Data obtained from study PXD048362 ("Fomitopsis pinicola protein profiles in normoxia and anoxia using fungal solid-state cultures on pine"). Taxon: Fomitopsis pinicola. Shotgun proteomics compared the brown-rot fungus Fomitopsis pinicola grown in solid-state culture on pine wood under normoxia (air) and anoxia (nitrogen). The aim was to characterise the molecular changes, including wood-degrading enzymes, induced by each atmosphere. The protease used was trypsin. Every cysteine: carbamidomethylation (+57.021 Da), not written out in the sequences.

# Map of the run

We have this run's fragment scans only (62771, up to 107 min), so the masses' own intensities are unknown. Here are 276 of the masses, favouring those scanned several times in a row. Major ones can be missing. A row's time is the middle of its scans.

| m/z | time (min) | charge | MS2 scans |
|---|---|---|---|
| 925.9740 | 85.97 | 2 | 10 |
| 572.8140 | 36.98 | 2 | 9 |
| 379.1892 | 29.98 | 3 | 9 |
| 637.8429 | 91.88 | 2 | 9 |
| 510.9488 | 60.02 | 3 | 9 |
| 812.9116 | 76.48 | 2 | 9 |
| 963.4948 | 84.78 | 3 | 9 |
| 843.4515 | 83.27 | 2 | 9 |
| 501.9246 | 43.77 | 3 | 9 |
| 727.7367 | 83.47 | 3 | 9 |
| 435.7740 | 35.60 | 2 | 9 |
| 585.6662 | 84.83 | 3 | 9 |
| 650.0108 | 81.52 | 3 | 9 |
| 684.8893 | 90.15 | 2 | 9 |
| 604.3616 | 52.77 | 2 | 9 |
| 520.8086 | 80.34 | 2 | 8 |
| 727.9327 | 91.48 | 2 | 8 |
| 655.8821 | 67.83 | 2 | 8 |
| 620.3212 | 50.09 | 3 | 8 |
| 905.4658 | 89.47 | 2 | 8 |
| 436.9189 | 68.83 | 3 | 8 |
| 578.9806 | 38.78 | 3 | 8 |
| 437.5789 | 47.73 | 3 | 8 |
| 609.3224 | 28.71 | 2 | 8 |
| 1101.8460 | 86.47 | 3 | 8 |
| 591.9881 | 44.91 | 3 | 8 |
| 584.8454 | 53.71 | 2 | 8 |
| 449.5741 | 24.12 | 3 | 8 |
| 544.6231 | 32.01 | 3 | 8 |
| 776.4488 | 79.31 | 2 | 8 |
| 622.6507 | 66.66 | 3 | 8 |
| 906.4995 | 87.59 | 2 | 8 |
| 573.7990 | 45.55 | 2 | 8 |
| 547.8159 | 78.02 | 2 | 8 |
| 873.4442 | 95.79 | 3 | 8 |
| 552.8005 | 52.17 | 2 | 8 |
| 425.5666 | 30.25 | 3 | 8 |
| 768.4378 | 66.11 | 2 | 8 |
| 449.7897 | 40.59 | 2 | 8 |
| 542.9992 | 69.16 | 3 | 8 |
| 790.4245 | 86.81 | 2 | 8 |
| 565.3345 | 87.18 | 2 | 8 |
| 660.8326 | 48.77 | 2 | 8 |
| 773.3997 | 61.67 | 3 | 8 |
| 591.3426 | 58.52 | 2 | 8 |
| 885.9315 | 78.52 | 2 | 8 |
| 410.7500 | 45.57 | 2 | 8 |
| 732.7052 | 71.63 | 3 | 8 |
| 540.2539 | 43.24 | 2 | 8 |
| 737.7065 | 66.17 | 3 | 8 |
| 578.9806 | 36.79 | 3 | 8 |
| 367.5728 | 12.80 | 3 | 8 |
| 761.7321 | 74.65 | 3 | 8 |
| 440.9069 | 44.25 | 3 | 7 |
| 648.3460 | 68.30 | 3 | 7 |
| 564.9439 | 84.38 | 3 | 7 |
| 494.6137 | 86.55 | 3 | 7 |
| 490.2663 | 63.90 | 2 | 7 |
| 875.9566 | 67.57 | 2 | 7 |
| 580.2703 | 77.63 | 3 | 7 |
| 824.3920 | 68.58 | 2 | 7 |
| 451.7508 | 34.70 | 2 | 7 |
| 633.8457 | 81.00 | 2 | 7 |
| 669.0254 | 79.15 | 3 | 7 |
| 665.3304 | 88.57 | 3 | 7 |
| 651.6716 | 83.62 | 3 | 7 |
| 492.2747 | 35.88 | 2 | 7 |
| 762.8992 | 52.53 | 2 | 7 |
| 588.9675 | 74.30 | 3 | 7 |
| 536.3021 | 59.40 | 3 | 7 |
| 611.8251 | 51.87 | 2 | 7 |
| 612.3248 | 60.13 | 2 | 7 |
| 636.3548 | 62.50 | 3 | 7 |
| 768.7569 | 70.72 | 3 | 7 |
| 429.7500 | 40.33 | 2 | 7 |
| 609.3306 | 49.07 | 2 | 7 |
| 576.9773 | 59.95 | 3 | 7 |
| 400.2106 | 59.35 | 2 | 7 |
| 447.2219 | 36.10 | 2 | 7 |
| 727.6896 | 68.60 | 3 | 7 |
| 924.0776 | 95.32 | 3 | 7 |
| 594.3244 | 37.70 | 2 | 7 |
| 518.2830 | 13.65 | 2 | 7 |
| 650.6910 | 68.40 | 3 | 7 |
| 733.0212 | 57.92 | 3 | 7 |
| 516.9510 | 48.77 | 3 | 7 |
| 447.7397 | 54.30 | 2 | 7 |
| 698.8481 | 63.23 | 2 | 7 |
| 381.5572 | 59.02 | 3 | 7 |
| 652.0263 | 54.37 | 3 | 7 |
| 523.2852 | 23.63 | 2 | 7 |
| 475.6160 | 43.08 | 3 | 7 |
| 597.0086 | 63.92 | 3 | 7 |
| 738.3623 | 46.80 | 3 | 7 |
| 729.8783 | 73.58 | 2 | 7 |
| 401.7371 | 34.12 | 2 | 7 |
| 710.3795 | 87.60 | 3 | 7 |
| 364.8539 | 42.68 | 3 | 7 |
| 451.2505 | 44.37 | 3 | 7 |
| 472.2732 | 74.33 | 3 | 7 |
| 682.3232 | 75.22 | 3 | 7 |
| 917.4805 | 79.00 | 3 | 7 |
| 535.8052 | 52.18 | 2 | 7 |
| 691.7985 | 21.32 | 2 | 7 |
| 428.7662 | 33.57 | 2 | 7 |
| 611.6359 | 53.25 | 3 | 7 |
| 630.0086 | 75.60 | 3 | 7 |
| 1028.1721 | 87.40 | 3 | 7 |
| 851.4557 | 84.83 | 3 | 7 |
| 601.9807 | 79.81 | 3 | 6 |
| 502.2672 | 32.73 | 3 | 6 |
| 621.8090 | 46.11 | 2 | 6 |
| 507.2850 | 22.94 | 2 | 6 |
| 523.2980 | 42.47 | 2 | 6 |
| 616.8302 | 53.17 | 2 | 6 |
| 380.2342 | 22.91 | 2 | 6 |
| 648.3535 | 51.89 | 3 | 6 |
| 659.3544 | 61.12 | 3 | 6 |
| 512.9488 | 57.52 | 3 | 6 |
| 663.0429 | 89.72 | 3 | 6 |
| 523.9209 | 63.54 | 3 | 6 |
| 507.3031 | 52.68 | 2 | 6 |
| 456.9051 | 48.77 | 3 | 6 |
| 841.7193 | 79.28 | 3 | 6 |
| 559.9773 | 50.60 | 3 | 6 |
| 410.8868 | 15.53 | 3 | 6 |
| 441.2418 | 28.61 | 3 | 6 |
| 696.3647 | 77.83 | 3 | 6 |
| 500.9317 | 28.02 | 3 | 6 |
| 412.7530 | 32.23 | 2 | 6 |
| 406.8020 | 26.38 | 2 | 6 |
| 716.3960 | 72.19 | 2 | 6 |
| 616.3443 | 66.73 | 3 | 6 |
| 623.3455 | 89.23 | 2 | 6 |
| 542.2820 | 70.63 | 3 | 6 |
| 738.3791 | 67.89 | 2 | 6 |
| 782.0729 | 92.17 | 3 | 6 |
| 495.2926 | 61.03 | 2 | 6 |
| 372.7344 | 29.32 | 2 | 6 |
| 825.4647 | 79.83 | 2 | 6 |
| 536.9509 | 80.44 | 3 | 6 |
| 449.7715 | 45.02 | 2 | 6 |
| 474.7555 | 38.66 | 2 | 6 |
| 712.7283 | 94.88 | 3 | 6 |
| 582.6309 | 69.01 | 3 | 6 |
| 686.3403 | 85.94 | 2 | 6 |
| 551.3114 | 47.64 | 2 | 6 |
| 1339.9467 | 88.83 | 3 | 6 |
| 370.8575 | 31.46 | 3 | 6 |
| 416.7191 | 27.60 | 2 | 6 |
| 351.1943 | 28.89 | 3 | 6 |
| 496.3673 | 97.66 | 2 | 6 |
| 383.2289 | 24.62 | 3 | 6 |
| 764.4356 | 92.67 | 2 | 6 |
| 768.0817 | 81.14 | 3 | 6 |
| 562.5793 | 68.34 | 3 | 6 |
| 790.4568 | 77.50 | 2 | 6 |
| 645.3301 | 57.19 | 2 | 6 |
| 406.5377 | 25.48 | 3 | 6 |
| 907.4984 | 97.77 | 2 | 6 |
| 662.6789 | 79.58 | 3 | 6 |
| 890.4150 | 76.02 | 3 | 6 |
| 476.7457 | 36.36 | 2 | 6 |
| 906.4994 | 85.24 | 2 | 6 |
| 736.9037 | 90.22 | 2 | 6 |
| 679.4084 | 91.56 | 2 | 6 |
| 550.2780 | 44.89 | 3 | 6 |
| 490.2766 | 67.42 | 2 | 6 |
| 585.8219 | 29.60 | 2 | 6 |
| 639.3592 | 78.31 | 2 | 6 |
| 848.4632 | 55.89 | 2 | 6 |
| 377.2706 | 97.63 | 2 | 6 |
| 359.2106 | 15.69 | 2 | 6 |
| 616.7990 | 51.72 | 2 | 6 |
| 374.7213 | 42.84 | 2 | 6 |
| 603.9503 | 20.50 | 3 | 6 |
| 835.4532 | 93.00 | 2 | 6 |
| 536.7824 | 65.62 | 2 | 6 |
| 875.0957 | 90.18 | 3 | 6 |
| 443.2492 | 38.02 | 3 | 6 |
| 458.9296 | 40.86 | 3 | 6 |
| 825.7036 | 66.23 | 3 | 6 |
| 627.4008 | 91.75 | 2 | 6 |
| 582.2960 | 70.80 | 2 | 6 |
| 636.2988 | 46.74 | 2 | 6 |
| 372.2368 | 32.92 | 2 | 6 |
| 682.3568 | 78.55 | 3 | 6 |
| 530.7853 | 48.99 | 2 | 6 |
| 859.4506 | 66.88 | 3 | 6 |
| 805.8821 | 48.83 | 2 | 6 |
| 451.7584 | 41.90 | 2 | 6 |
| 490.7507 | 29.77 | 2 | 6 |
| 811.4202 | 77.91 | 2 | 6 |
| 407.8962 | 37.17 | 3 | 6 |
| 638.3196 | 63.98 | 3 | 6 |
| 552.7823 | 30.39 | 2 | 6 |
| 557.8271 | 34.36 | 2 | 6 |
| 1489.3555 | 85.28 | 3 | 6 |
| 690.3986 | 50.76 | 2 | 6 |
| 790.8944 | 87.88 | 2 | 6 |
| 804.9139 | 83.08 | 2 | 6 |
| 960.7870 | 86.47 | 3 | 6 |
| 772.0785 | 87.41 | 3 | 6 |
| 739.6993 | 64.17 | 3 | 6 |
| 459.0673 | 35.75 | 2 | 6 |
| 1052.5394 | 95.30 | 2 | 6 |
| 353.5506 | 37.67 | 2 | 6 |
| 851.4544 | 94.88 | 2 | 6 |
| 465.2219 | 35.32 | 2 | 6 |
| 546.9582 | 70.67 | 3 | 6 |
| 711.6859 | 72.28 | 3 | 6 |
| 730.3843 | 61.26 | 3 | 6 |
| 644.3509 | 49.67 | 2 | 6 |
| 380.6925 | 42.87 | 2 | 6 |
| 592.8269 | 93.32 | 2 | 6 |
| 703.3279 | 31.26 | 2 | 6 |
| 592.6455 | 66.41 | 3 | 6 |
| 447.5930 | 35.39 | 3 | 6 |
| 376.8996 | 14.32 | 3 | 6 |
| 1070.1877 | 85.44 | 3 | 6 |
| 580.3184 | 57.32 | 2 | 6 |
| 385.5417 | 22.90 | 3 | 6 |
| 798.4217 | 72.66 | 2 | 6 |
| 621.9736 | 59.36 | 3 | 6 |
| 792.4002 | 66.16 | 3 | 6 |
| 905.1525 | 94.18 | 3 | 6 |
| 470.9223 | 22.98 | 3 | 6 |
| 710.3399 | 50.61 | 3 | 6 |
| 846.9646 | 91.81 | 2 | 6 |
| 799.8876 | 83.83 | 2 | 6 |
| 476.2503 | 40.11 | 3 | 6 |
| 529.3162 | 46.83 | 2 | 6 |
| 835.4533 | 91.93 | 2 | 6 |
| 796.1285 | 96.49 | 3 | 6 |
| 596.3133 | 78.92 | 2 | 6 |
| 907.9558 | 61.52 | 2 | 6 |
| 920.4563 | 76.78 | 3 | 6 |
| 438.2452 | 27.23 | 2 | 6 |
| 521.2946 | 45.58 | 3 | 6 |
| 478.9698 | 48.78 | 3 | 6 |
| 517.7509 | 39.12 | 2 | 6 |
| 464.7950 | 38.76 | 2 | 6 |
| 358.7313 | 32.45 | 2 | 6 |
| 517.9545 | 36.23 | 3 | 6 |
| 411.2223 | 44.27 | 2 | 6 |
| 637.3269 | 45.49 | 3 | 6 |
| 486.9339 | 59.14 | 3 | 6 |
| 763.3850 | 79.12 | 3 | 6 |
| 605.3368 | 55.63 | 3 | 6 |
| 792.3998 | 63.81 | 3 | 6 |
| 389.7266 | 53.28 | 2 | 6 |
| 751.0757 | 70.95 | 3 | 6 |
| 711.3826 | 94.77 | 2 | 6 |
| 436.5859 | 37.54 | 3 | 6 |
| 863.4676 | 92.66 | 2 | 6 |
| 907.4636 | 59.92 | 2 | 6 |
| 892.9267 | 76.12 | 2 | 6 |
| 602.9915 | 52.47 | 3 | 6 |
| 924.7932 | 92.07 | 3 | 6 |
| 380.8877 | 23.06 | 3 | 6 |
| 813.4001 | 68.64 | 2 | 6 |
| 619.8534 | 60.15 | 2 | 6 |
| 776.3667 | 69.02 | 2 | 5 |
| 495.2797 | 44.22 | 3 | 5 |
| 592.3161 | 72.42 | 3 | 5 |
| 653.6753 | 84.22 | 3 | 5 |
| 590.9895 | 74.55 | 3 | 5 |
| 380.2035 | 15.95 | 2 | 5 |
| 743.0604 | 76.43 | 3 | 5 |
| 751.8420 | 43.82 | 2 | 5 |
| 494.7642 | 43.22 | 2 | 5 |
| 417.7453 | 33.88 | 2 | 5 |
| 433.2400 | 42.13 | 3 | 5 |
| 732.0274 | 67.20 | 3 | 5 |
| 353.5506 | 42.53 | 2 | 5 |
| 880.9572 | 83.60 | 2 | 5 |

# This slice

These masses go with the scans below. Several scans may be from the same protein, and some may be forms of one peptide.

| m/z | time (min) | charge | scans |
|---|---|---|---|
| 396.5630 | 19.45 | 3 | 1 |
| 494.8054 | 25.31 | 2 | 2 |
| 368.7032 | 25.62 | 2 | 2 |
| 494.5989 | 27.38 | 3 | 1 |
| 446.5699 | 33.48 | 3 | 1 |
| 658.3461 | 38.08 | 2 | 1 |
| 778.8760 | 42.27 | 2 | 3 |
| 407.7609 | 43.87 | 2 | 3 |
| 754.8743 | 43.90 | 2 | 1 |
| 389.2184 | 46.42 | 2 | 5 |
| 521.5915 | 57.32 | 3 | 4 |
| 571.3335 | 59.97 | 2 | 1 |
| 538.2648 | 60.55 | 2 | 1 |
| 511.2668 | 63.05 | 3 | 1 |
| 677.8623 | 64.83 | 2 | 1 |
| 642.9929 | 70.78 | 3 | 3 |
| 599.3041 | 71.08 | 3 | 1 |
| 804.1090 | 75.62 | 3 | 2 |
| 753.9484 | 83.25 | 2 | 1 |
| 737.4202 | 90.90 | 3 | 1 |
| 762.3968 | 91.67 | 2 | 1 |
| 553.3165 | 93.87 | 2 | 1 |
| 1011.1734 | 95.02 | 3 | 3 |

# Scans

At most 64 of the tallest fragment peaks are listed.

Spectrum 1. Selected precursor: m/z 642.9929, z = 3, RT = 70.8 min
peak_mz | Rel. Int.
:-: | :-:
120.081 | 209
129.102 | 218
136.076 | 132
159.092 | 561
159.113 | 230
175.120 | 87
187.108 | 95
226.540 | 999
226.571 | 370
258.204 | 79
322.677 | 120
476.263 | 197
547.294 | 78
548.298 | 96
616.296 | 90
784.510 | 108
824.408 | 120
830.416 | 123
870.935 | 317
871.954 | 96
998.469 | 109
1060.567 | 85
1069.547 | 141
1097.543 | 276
Assignment: SVSADRGPPMVWPAPFGR
Chance of being right: 90%
Close rivals: none found
From: ATP citrate synthase (FOMPIDRAFT_1056543, S8DIY9, Fomitopsis schrenkii)
Fragment assignments:
  175.120 y1+ +R
  476.263 y4+ +PFG
  547.294 y5+ +A
  322.677 y6++ +P
  830.416 y7+ +W
  870.935 y16++
  187.108 b2+ +SV
  616.296 b6+
  998.469 b10+
  1097.543 b11+ +V
  159.113 a2+
  1069.547 a11+
  120.081 imm F
  159.092 imm W

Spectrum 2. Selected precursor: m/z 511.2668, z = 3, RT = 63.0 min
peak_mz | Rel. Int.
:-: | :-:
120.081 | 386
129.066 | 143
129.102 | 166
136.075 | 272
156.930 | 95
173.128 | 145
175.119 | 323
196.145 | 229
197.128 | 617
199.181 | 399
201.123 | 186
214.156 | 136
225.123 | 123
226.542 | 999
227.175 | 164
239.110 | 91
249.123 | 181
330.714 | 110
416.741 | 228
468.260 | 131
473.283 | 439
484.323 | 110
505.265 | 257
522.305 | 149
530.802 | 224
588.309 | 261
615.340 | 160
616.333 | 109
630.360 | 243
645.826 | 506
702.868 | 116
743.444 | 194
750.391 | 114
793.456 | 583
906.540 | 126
Assignment: QLDDDLSIFGRPR
Chance of being right: 99%
Close rivals: none found
From: HECT-type E3 ubiquitin transferase (FOMPIDRAFT_1045646, S8EIH5, Fomitopsis schrenkii)
Fragment assignments:
  175.119 y1+ +R
  416.741 y7++
  473.283 y8++ +L
  530.802 y9++ +D
  588.309 y10++ +D
  645.826 y11++ +D
  468.260 y4-NH3+
  615.340 y5-NH3+
  225.123 b2-NH3+
  214.156 a2+
  505.265 precursor-H2O+++
  120.081 imm F

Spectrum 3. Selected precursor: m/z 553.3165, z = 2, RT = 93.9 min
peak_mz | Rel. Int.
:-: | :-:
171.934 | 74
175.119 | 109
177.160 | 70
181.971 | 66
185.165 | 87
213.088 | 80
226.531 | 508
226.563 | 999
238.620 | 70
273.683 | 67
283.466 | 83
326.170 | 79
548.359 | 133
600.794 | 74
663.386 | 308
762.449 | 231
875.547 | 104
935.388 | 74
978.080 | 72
Assignment: ETLVDFLIR
Chance of being right: 99%
Close rivals: none found
From: ATP citrate synthase (FOMPIDRAFT_1056543, S8DIY9, Fomitopsis schrenkii)
Fragment assignments:
  175.119 y1+ +R
  548.359 y4+ +FLI
  663.386 y5+ +D
  762.449 y6+ +V
  875.547 y7+ +L
  213.088 b2-H2O+
  326.170 b3-H2O+

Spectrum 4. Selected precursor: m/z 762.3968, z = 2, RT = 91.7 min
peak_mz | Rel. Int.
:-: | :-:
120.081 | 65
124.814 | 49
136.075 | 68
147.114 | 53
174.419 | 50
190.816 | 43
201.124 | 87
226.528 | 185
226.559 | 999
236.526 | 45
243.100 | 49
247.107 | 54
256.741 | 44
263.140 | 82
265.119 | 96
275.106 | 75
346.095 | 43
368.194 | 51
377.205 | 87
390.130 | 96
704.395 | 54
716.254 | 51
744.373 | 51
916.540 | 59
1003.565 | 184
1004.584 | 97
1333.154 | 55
Assignment: EYDISLVDLVTEK
Chance of being right: 90%
Close rivals: none found
From: HECT-type E3 ubiquitin transferase (FOMPIDRAFT_1045646, S8EIH5, Fomitopsis schrenkii)
Fragment assignments:
  147.114 y1+ +K
  377.205 y3+ +TE
  916.540 y8+
  1003.565 y9+ +S
  275.106 b2-H2O+
  390.130 b3-H2O+
  265.119 a2+
  136.075 imm Y

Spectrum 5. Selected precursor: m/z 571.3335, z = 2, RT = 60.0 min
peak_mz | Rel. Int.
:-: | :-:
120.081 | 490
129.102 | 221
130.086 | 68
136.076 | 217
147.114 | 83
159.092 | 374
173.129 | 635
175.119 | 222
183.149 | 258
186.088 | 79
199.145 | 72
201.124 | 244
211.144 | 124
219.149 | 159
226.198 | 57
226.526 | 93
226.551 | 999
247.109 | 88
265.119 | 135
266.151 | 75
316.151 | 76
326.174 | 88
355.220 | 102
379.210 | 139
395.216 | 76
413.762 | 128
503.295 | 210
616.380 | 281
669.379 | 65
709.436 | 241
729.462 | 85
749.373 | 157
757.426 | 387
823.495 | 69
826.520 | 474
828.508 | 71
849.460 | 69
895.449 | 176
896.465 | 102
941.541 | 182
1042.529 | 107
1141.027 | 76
Assignment: SLDPLLTVQR
Chance of being right: 99%
Close rivals: none found
From: HECT-type E3 ubiquitin transferase (FOMPIDRAFT_1045646, S8EIH5, Fomitopsis schrenkii)
Fragment assignments:
  175.119 y1+ +R
  503.295 y4+ +TVQ
  616.380 y5+ +L
  729.462 y6+ +L
  826.520 y7+ +P
  413.762 y7++
  941.541 y8+ +D
  201.124 b2+ +SL
  316.151 b3+ +D
  173.129 a2+
  326.174 int LDP

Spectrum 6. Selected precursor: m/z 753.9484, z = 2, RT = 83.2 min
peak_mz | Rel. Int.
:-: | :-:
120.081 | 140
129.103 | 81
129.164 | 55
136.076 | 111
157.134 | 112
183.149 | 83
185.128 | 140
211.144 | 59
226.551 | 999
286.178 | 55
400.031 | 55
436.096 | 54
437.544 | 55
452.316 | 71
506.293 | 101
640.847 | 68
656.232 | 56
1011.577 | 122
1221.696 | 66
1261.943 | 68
Assignment: ALTPLPQVAELINK
Chance of being right: 60%
Close rivals: none of these, 40%
From: HECT-type E3 ubiquitin transferase (FOMPIDRAFT_1045646, S8EIH5, Fomitopsis schrenkii), if the peptide is right
Fragment assignments:
  1011.577 y9+
  506.293 y9++
  1221.696 y11+ +PL
  185.128 b2+ +AL
  286.178 b3+ +T
  129.103 y1-H2O+
  157.134 a2+

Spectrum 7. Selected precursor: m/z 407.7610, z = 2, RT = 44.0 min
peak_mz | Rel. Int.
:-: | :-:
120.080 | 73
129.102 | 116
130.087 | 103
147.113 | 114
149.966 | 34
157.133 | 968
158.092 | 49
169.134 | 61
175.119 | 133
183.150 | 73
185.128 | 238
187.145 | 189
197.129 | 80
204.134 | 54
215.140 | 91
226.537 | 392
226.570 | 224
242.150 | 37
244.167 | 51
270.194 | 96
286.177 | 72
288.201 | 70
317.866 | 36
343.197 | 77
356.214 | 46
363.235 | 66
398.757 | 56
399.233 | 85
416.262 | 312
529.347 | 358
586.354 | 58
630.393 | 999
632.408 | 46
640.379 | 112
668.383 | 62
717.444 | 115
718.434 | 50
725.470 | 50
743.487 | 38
Assignment: ALTLQIR
Chance of being right: 99%
Close rivals: none found
From: ATP citrate synthase (FOMPIDRAFT_1056543, S8DIY9, Fomitopsis schrenkii)
Fragment assignments:
  175.119 y1+ +R
  288.201 y2+ +I
  416.262 y3+ +Q
  529.347 y4+ +L
  630.393 y5+ +T
  185.128 b2+ +AL
  286.177 b3+ +T
  158.092 y1-NH3+
  270.194 y2-H2O+
  399.233 y3-NH3+
  725.470 y6-H2O+
  363.235 y6-H2O++
  157.133 a2+
  398.757 precursor-H2O++
  187.145 int LT-CO
  197.129 int LT-H2O
  215.140 int LT
  242.150 int LQ
  343.197 int TLQ

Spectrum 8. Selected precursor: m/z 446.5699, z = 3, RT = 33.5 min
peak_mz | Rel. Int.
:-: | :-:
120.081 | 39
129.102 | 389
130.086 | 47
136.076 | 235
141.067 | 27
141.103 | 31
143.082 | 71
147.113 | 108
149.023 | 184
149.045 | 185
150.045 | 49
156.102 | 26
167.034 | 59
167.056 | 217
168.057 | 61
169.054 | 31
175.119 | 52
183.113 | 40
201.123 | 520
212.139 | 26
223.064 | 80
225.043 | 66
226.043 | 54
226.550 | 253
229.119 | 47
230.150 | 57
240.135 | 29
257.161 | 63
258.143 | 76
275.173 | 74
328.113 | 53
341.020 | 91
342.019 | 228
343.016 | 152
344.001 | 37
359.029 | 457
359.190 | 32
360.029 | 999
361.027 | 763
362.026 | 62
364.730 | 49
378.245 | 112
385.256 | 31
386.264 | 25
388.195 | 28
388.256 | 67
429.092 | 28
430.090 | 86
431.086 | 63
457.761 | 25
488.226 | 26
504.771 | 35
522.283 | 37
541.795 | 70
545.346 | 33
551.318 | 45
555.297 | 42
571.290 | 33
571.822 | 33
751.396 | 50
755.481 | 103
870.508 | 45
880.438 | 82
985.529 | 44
Assignment: DLTKEEAYIQK
Chance of being right: 99%
Close rivals: none found
From: ATP citrate synthase (FOMPIDRAFT_1056543, S8DIY9, Fomitopsis schrenkii)
Fragment assignments:
  147.113 y1+ +K
  275.173 y2+ +Q
  388.256 y3+ +I
  551.318 y4+ +Y
  751.396 y6+ +EA
  880.438 y7+ +E
  504.771 y8++ +K
  555.297 y9++ +T
  229.119 b2+ +DL
  129.102 y1-H2O+
  130.086 y1-NH3+
  257.161 y2-H2O+
  258.143 y2-NH3+
  201.123 a2+
  136.076 imm Y

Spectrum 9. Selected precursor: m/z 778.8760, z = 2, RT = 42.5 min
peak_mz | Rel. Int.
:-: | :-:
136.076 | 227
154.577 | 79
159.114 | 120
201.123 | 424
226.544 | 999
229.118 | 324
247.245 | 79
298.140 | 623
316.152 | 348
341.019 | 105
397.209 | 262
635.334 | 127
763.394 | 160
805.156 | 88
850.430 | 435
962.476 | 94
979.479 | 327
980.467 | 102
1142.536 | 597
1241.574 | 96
Assignment: DLSVYESGAQATTSK
Chance of being right: 99%
Close rivals: none found
From: ATP citrate synthase (FOMPIDRAFT_1056543, S8DIY9, Fomitopsis schrenkii)
Fragment assignments:
  635.334 y6+
  763.394 y8+ +GA
  850.430 y9+ +S
  979.479 y10+ +E
  1142.536 y11+ +Y
  229.118 b2+ +DL
  316.152 b3+ +S
  298.140 b3-H2O+
  397.209 b4-H2O+
  201.123 a2+
  136.076 imm Y

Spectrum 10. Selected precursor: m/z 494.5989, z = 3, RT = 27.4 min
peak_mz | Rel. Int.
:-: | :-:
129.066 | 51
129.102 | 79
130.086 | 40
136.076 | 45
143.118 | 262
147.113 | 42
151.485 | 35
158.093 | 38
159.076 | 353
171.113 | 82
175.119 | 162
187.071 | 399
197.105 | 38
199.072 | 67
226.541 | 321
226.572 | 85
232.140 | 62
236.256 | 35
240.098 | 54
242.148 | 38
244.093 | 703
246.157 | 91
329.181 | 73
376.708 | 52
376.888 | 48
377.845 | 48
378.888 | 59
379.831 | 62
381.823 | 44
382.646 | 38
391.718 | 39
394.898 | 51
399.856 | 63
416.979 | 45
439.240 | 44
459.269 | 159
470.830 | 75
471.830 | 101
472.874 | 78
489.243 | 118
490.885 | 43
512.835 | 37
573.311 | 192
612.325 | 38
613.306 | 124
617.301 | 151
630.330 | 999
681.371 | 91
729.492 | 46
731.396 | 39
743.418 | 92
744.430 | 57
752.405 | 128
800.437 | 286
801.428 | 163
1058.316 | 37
Assignment: GRPQLEALQNEAR
Chance of being right: 99%
Close rivals: none found
From: HECT-type E3 ubiquitin transferase (FOMPIDRAFT_1045646, S8EIH5, Fomitopsis schrenkii)
Fragment assignments:
  175.119 y1+ +R
  246.157 y2+ +A
  489.243 y4+ +NE
  617.301 y5+ +Q
  801.428 y7+ +AL
  439.240 b4+
  681.371 b6+ +LE
  752.405 b7+ +A
  376.708 b7++
  158.093 y1-NH3+
  197.105 b2-NH3+
Another precursor seems to contribute: DAGLGNGGLGR (2+, m/z 493.75): b2+ 187.071, y2+ 232.140, b3+ 244.093, y5+ 459.269, y6+ 573.311, y7+ 630.330, y8+ 743.418, y9+ 800.437

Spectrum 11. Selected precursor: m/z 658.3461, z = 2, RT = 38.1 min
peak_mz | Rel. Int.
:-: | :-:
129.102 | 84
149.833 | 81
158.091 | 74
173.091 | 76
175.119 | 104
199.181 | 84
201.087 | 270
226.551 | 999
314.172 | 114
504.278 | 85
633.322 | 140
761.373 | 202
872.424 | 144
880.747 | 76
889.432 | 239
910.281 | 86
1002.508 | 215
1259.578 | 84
Assignment: AEILQQESIER
Chance of being right: 99%
Close rivals: none found
From: HECT-type E3 ubiquitin transferase (FOMPIDRAFT_1045646, S8EIH5, Fomitopsis schrenkii)
Fragment assignments:
  175.119 y1+ +R
  504.278 y4+ +SIE
  633.322 y5+ +E
  761.373 y6+ +Q
  889.432 y7+ +Q
  201.087 b2+ +AE
  314.172 b3+ +I
  158.091 y1-NH3+
  173.091 a2+

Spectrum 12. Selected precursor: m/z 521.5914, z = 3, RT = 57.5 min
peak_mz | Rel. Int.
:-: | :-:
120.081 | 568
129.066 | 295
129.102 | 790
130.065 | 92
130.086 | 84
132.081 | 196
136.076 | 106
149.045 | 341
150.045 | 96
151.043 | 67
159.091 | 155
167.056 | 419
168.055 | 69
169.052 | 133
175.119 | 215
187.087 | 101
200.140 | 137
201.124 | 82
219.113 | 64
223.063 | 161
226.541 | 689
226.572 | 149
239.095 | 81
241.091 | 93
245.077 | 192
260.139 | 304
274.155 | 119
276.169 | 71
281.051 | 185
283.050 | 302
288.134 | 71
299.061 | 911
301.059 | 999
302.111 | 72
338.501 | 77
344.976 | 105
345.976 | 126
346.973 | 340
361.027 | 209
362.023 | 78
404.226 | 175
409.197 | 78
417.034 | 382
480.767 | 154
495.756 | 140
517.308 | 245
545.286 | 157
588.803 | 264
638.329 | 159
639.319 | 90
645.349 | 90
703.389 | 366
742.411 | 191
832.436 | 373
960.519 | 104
Assignment: TWDEAKEWIQTR
Chance of being right: 99%
Close rivals: none found
From: ATP citrate synthase (FOMPIDRAFT_1056543, S8DIY9, Fomitopsis schrenkii)
Fragment assignments:
  175.119 y1+ +R
  276.169 y2+ +T
  404.226 y3+ +Q
  517.308 y4+ +I
  703.389 y5+ +W
  832.436 y6+ +E
  960.519 y7+ +K
  480.767 y7++
  638.329 y10++ +DEA
  288.134 b2+ +TW
  260.139 a2+
  159.091 imm W

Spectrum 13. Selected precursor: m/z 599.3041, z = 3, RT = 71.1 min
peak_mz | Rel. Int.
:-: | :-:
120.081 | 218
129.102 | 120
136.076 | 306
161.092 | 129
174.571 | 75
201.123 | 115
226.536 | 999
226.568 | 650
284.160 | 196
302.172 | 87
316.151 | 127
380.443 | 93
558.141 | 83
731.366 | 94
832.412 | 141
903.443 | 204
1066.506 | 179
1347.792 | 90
Assignment: TSLLSDIYATAGYAHGR
Chance of being right: 90%
Close rivals: none found
From: HECT-type E3 ubiquitin transferase (FOMPIDRAFT_1045646, S8EIH5, Fomitopsis schrenkii)
Fragment assignments:
  731.366 y7+
  832.412 y8+ +T
  903.443 y9+ +A
  1066.506 y10+ +Y
  302.172 b3+ +TSL
  284.160 b3-H2O+
  161.092 a2+
  316.151 int LSD
  136.076 imm Y

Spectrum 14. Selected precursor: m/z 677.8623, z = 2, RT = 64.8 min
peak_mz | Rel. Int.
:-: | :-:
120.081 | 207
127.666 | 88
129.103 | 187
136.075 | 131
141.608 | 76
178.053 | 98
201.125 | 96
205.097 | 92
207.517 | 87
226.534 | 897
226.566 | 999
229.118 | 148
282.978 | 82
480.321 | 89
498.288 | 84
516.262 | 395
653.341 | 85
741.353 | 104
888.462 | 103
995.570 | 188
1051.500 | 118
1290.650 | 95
Assignment: IDMPSGALGPLQR
Chance of being right: 60%
Close rivals: none of these, 40%
From: HECT-type E3 ubiquitin transferase (FOMPIDRAFT_1045646, S8EIH5, Fomitopsis schrenkii), if the peptide is right
Fragment assignments:
  995.570 y10+
  498.288 y10++
  229.118 b2+ +ID
  201.125 a2+

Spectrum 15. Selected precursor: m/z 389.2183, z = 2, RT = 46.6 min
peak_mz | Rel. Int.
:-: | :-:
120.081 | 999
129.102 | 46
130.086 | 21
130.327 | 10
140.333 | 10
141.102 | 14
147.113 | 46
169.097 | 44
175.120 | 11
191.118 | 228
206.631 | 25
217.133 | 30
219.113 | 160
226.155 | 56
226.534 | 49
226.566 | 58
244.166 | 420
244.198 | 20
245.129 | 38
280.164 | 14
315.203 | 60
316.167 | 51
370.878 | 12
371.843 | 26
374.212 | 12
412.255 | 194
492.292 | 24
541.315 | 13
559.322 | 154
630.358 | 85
Assignment: FAFPAPK
Chance of being right: 99%
Close rivals: none found
From: ATP citrate synthase (FOMPIDRAFT_1056543, S8DIY9, Fomitopsis schrenkii)
Fragment assignments:
  147.113 y1+ +K
  244.166 y2+ +P
  315.203 y3+ +A
  412.255 y4+ +P
  206.631 y4++
  559.322 y5+ +F
  280.164 y5++
  630.358 y6+ +A
  219.113 b2+ +FA
  129.102 y1-H2O+
  130.086 y1-NH3+
  226.155 y2-H2O+
  191.118 a2+
  141.102 int PA-CO
  169.097 int PA
  217.133 int FP-CO
  245.129 int FP
  316.167 int AFP
  120.081 imm F

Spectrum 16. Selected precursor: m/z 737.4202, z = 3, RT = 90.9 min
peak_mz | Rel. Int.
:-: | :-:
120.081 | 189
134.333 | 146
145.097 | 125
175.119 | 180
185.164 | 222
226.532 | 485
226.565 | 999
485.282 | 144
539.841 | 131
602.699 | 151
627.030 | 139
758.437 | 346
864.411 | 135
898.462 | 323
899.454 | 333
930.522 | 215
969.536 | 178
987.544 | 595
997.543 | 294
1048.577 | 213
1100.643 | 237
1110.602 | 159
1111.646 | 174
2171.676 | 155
Assignment: VLQDKENAVLIGTAVEELIR
Chance of being right: 90%
Close rivals: none found
From: HECT-type E3 ubiquitin transferase (FOMPIDRAFT_1045646, S8EIH5, Fomitopsis schrenkii)
Fragment assignments:
  175.119 y1+ +R
  758.437 y6+
  930.522 y8+ +TA
  987.544 y9+ +G
  1100.643 y10+ +I
  898.462 b8+
  997.543 b9+ +V
  1110.602 b10+ +L
  969.536 y9-H2O+
  185.164 a2+

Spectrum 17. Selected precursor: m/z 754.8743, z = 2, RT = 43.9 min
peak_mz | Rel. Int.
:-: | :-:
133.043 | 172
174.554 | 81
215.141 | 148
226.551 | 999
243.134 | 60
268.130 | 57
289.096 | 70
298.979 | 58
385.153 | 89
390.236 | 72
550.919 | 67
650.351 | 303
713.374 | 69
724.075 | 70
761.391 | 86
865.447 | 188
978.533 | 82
Assignment: ELCQLSQPYGSVK
Chance of being right: 90%
Close rivals: none found
From: HECT-type E3 ubiquitin transferase (FOMPIDRAFT_1045646, S8EIH5, Fomitopsis schrenkii)
Fragment assignments:
  390.236 y4+
  650.351 y6+ +PY
  865.447 y8+ +SQ
  978.533 y9+ +L
  243.134 b2+ +EL
  761.391 y7-NH3+
  385.153 b3-H2O+
  215.141 a2+
  133.043 imm C(cam)

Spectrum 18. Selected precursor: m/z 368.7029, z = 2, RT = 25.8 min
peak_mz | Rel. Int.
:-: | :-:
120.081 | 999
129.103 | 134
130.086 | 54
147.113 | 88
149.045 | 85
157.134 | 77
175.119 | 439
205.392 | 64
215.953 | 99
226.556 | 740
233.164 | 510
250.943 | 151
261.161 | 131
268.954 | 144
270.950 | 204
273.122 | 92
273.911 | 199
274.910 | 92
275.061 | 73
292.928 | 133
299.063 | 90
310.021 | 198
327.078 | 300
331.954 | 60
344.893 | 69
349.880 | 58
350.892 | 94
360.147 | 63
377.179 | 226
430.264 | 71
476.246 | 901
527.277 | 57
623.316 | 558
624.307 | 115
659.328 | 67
Assignment: LFSGANK
Chance of being right: 95%
Close rivals: none found
From: PLP-dependent transferase (DAEQUDRAFT_724046, A0A165S4P2, Daedalea quercina)
Fragment assignments:
  147.113 y1+ +K
  623.316 y6+
  261.161 b2+ +LF
  476.246 b5+ +SGA
  129.103 y1-H2O+
  130.086 y1-NH3+
  233.164 a2+
  120.081 imm F

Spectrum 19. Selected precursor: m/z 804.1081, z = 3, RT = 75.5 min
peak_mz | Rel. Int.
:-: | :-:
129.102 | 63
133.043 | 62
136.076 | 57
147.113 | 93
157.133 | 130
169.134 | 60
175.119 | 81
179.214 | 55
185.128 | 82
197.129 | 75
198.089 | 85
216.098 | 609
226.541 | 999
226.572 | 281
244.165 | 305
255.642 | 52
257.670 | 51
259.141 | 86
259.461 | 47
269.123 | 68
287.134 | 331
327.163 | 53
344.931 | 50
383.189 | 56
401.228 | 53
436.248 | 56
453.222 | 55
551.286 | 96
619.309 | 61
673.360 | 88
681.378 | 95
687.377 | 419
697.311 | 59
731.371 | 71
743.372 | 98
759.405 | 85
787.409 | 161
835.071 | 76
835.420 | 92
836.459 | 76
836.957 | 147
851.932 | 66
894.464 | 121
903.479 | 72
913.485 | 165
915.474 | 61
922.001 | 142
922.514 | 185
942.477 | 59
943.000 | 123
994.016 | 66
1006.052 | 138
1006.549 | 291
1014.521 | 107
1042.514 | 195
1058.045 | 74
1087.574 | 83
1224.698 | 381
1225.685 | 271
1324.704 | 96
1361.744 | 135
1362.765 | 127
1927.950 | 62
Assignment: NTALPAPDVAVHPLLVDPSSVAAR
Chance of being right: 90%
Close rivals: none found
From: HECT-type E3 ubiquitin transferase (FOMPIDRAFT_1045646, S8EIH5, Fomitopsis schrenkii)
Fragment assignments:
  175.119 y1+ +R
  687.377 y7+
  1224.698 y12+
  1361.744 y13+ +H
  681.378 y13++
  922.001 y18++
  1006.052 y20++ +PA
  216.098 b2+ +NT
  287.134 b3+ +A
  913.485 y18-NH3++
  198.089 b2-H2O+
  269.123 b3-H2O+
  383.189 b4-NH3+
  551.286 b6-NH3+
  259.141 a3+
  1006.549 y20++ isotope

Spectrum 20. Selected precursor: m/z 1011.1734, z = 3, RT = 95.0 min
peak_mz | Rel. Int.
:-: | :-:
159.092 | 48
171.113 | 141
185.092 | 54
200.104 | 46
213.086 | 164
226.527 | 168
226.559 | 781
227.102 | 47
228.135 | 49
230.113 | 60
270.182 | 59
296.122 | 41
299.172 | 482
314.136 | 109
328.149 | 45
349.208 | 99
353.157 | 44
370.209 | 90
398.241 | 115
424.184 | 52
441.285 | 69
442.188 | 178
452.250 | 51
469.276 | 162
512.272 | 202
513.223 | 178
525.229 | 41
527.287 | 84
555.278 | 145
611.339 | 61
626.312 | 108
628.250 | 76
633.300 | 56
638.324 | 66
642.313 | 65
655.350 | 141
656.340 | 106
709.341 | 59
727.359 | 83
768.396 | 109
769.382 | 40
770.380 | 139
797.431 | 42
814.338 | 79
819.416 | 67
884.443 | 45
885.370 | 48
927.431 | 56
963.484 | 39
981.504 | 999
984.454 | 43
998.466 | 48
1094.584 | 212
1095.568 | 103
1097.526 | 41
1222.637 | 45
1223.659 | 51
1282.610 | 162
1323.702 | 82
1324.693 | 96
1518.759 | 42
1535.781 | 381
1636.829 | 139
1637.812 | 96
Assignment: VAQVAWDPETNAITPDTQLPSWVYTTK
Chance of being right: 99%
Close rivals: none found
From: ATP citrate synthase (FOMPIDRAFT_1056543, S8DIY9, Fomitopsis schrenkii)
Fragment assignments:
  349.208 y3+ +TTK
  512.272 y4+ +Y
  611.339 y5+ +V
  797.431 y6+ +W
  884.443 y7+ +S
  981.504 y8+ +P
  1094.584 y9+ +L
  1222.637 y10+ +Q
  1323.702 y11+ +T
  1535.781 y13+ +PD
  768.396 y13++
  1636.829 y14+ +T
  171.113 b2+ +VA
  299.172 b3+ +Q
  398.241 b4+ +V
  469.276 b5+ +A
  655.350 b6+ +W
  770.380 b7+ +D
  1097.526 b10+ +PET
  1282.610 b12+ +NA
  963.484 y8-H2O+
  1518.759 y13-NH3+
  452.250 b5-NH3+
  638.324 b6-NH3+
  441.285 a5+
  185.092 int PS
  200.104 int AQ
  213.086 int DP
  227.102 int PE
  228.135 int QV
  230.113 int TQ
  296.122 int TPD-H2O
  314.136 int TPD
  328.149 int PET
  370.209 int AQVA
  555.278 int PDTQL
  626.312 int PETNAI
  633.300 int PSWVY
  159.092 imm W

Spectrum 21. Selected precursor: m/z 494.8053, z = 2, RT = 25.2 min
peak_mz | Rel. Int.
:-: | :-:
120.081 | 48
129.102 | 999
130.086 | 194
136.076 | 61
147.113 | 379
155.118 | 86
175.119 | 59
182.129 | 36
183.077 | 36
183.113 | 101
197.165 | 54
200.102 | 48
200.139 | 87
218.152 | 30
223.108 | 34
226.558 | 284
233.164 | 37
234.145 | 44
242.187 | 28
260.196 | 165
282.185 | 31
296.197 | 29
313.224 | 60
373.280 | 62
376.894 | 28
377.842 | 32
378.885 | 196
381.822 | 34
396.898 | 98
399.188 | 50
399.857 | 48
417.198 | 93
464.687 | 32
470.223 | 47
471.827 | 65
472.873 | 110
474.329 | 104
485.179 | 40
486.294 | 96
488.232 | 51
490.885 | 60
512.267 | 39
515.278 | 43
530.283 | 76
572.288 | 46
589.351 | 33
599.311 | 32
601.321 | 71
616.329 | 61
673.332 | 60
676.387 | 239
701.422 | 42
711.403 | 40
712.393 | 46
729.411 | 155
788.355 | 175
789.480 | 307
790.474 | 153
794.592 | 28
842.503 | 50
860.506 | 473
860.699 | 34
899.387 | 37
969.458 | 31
Assignment: KAISDTLLK
Chance of being right: 99%
Close rivals: none found
From: ATP citrate synthase (FOMPIDRAFT_1056543, S8DIY9, Fomitopsis schrenkii)
Fragment assignments:
  147.113 y1+ +K
  260.196 y2+ +L
  373.280 y3+ +L
  474.329 y4+ +T
  589.351 y5+ +D
  676.387 y6+ +S
  860.506 y8+ +AI
  200.139 b2+ +KA
  313.224 b3+ +I
  515.278 b5+ +SD
  616.329 b6+ +T
  729.411 b7+ +L
  842.503 b8+ +L
  129.102 y1-H2O+
  130.086 y1-NH3+
  242.187 y2-H2O+
  182.129 b2-H2O+
  183.113 b2-NH3+
  296.197 b3-NH3+
  711.403 b7-H2O+
  712.393 b7-NH3+
  701.422 a7+
  486.294 precursor-NH3++
  417.198 int ISDT

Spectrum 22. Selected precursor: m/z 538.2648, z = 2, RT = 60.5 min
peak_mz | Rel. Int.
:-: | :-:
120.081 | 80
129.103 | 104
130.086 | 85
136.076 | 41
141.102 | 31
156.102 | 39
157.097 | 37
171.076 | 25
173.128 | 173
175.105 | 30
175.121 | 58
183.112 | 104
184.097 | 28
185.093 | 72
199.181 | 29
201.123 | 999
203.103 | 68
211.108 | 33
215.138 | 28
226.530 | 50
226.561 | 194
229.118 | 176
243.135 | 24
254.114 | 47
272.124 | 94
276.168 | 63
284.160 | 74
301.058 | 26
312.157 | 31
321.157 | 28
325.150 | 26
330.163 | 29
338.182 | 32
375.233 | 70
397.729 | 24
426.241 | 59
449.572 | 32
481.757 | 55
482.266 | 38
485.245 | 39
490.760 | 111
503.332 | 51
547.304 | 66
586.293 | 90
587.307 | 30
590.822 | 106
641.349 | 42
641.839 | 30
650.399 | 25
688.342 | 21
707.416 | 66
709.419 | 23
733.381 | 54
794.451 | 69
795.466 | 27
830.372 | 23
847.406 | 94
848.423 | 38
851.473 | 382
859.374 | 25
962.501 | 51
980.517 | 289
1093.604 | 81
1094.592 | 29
Assignment: EVNFTFYR
Chance of being right: 99%
Close rivals: none found
From: HECT-type E3 ubiquitin transferase (FOMPIDRAFT_1045646, S8EIH5, Fomitopsis schrenkii)
Fragment assignments:
  175.121 y1+ +R
  338.182 y2+ +Y
  485.245 y3+ +F
  586.293 y4+ +T
  733.381 y5+ +F
  847.406 y6+ +N
  229.118 b2+ +EV
  321.157 y2-NH3+
  830.372 y6-NH3+
  211.108 b2-H2O+
  325.150 b3-H2O+
  201.123 a2+
  120.081 imm F
  136.076 imm Y
Another precursor seems to contribute: DLTTSLEGSGFKVTR (3+, m/z 537.62): y2+ 276.168, b3+ 330.163, y3+ 375.233, y4+ 503.332, y5+ 650.399, y6+ 707.416, y7+ 794.451, y8+ 851.473, y9+ 980.517, y10+ 1093.604

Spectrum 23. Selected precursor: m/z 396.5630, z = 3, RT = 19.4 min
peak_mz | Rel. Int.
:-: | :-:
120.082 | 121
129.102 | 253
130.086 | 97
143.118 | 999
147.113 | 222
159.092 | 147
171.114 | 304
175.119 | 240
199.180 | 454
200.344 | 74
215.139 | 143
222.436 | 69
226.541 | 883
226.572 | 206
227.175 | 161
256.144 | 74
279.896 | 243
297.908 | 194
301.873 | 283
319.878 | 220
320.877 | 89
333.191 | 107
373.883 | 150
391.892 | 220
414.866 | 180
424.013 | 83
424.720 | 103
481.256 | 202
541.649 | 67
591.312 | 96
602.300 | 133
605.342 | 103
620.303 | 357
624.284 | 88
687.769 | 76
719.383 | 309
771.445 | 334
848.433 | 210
Assignment: LLLENSTNRK
Chance of being right: 99%
Close rivals: none found
From: HECT-type E3 ubiquitin transferase (FOMPIDRAFT_1045646, S8EIH5, Fomitopsis schrenkii)
Fragment assignments:
  147.113 y1+ +K
  605.342 y5+
  719.383 y6+ +N
  848.433 y7+ +E
  424.720 y7++
  481.256 y8++ +L
  227.175 b2+ +LL
  129.102 y1-H2O+
  130.086 y1-NH3+
  199.180 a2+

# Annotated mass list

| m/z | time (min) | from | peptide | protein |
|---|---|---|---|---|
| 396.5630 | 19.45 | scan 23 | LLLENSTNRK | HECT-type E3 ubiquitin transferase (S8EIH5) |
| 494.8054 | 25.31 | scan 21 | KAISDTLLK | ATP citrate synthase (S8DIY9) |
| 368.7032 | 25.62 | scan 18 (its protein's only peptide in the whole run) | LFSGANK | PLP-dependent transferase (A0A165S4P2) (rests on one peptide) |
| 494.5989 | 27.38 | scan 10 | GRPQLEALQNEAR | HECT-type E3 ubiquitin transferase (S8EIH5) |
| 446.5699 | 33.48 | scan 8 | DLTKEEAYIQK | ATP citrate synthase (S8DIY9) |
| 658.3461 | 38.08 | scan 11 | AEILQQESIER | HECT-type E3 ubiquitin transferase (S8EIH5) |
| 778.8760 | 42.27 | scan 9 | DLSVYESGAQATTSK | ATP citrate synthase (S8DIY9) |
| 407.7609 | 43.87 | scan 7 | ALTLQIR | ATP citrate synthase (S8DIY9) |
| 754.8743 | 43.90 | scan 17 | ELCQLSQPYGSVK | HECT-type E3 ubiquitin transferase (S8EIH5) |
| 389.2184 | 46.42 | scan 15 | FAFPAPK | ATP citrate synthase (S8DIY9) |
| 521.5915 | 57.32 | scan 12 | TWDEAKEWIQTR | ATP citrate synthase (S8DIY9) |
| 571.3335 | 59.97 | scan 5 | SLDPLLTVQR | HECT-type E3 ubiquitin transferase (S8EIH5) |
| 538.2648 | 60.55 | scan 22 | EVNFTFYR | HECT-type E3 ubiquitin transferase (S8EIH5) |
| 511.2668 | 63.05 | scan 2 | QLDDDLSIFGRPR | HECT-type E3 ubiquitin transferase (S8EIH5) |
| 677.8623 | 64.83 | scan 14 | IDMPSGALGPLQR (uncertain) | HECT-type E3 ubiquitin transferase (S8EIH5), if the peptide is right |
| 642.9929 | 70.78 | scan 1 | SVSADRGPPMVWPAPFGR | ATP citrate synthase (S8DIY9) |
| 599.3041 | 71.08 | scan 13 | TSLLSDIYATAGYAHGR | HECT-type E3 ubiquitin transferase (S8EIH5) |
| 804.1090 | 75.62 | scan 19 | NTALPAPDVAVHPLLVDPSSVAAR | HECT-type E3 ubiquitin transferase (S8EIH5) |
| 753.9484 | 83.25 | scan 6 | ALTPLPQVAELINK (uncertain) | HECT-type E3 ubiquitin transferase (S8EIH5), if the peptide is right |
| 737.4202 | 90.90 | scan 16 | VLQDKENAVLIGTAVEELIR | HECT-type E3 ubiquitin transferase (S8EIH5) |
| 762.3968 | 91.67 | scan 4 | EYDISLVDLVTEK | HECT-type E3 ubiquitin transferase (S8EIH5) |
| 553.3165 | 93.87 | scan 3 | ETLVDFLIR | ATP citrate synthase (S8DIY9) |
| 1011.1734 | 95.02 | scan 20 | VAQVAWDPETNAITPDTQLPSWVYTTK | ATP citrate synthase (S8DIY9) |

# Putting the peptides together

- Scans 1, 3, 7, 8, 9, 12, 15, 20 and 21: 9 peptides of ATP citrate synthase (FOMPIDRAFT_1056543, S8DIY9, Fomitopsis schrenkii). These scans cover residues 35-68, 91-102, 163-169, 178-186, 194-202, 259-273 and 276-304 of its 366 residues.
- Scans 2, 4, 5, 10, 11, 13, 16, 17, 19, 22 and 23: 11 peptides of HECT-type E3 ubiquitin transferase (FOMPIDRAFT_1045646, S8EIH5, Fomitopsis schrenkii). These scans cover residues 97-106, 169-202, 661-680, 914-930, 1716-1728, 2301-2337, 2434-2443 and 2659-2669 of its 3668 residues. Scans 6 and 14 may belong here too.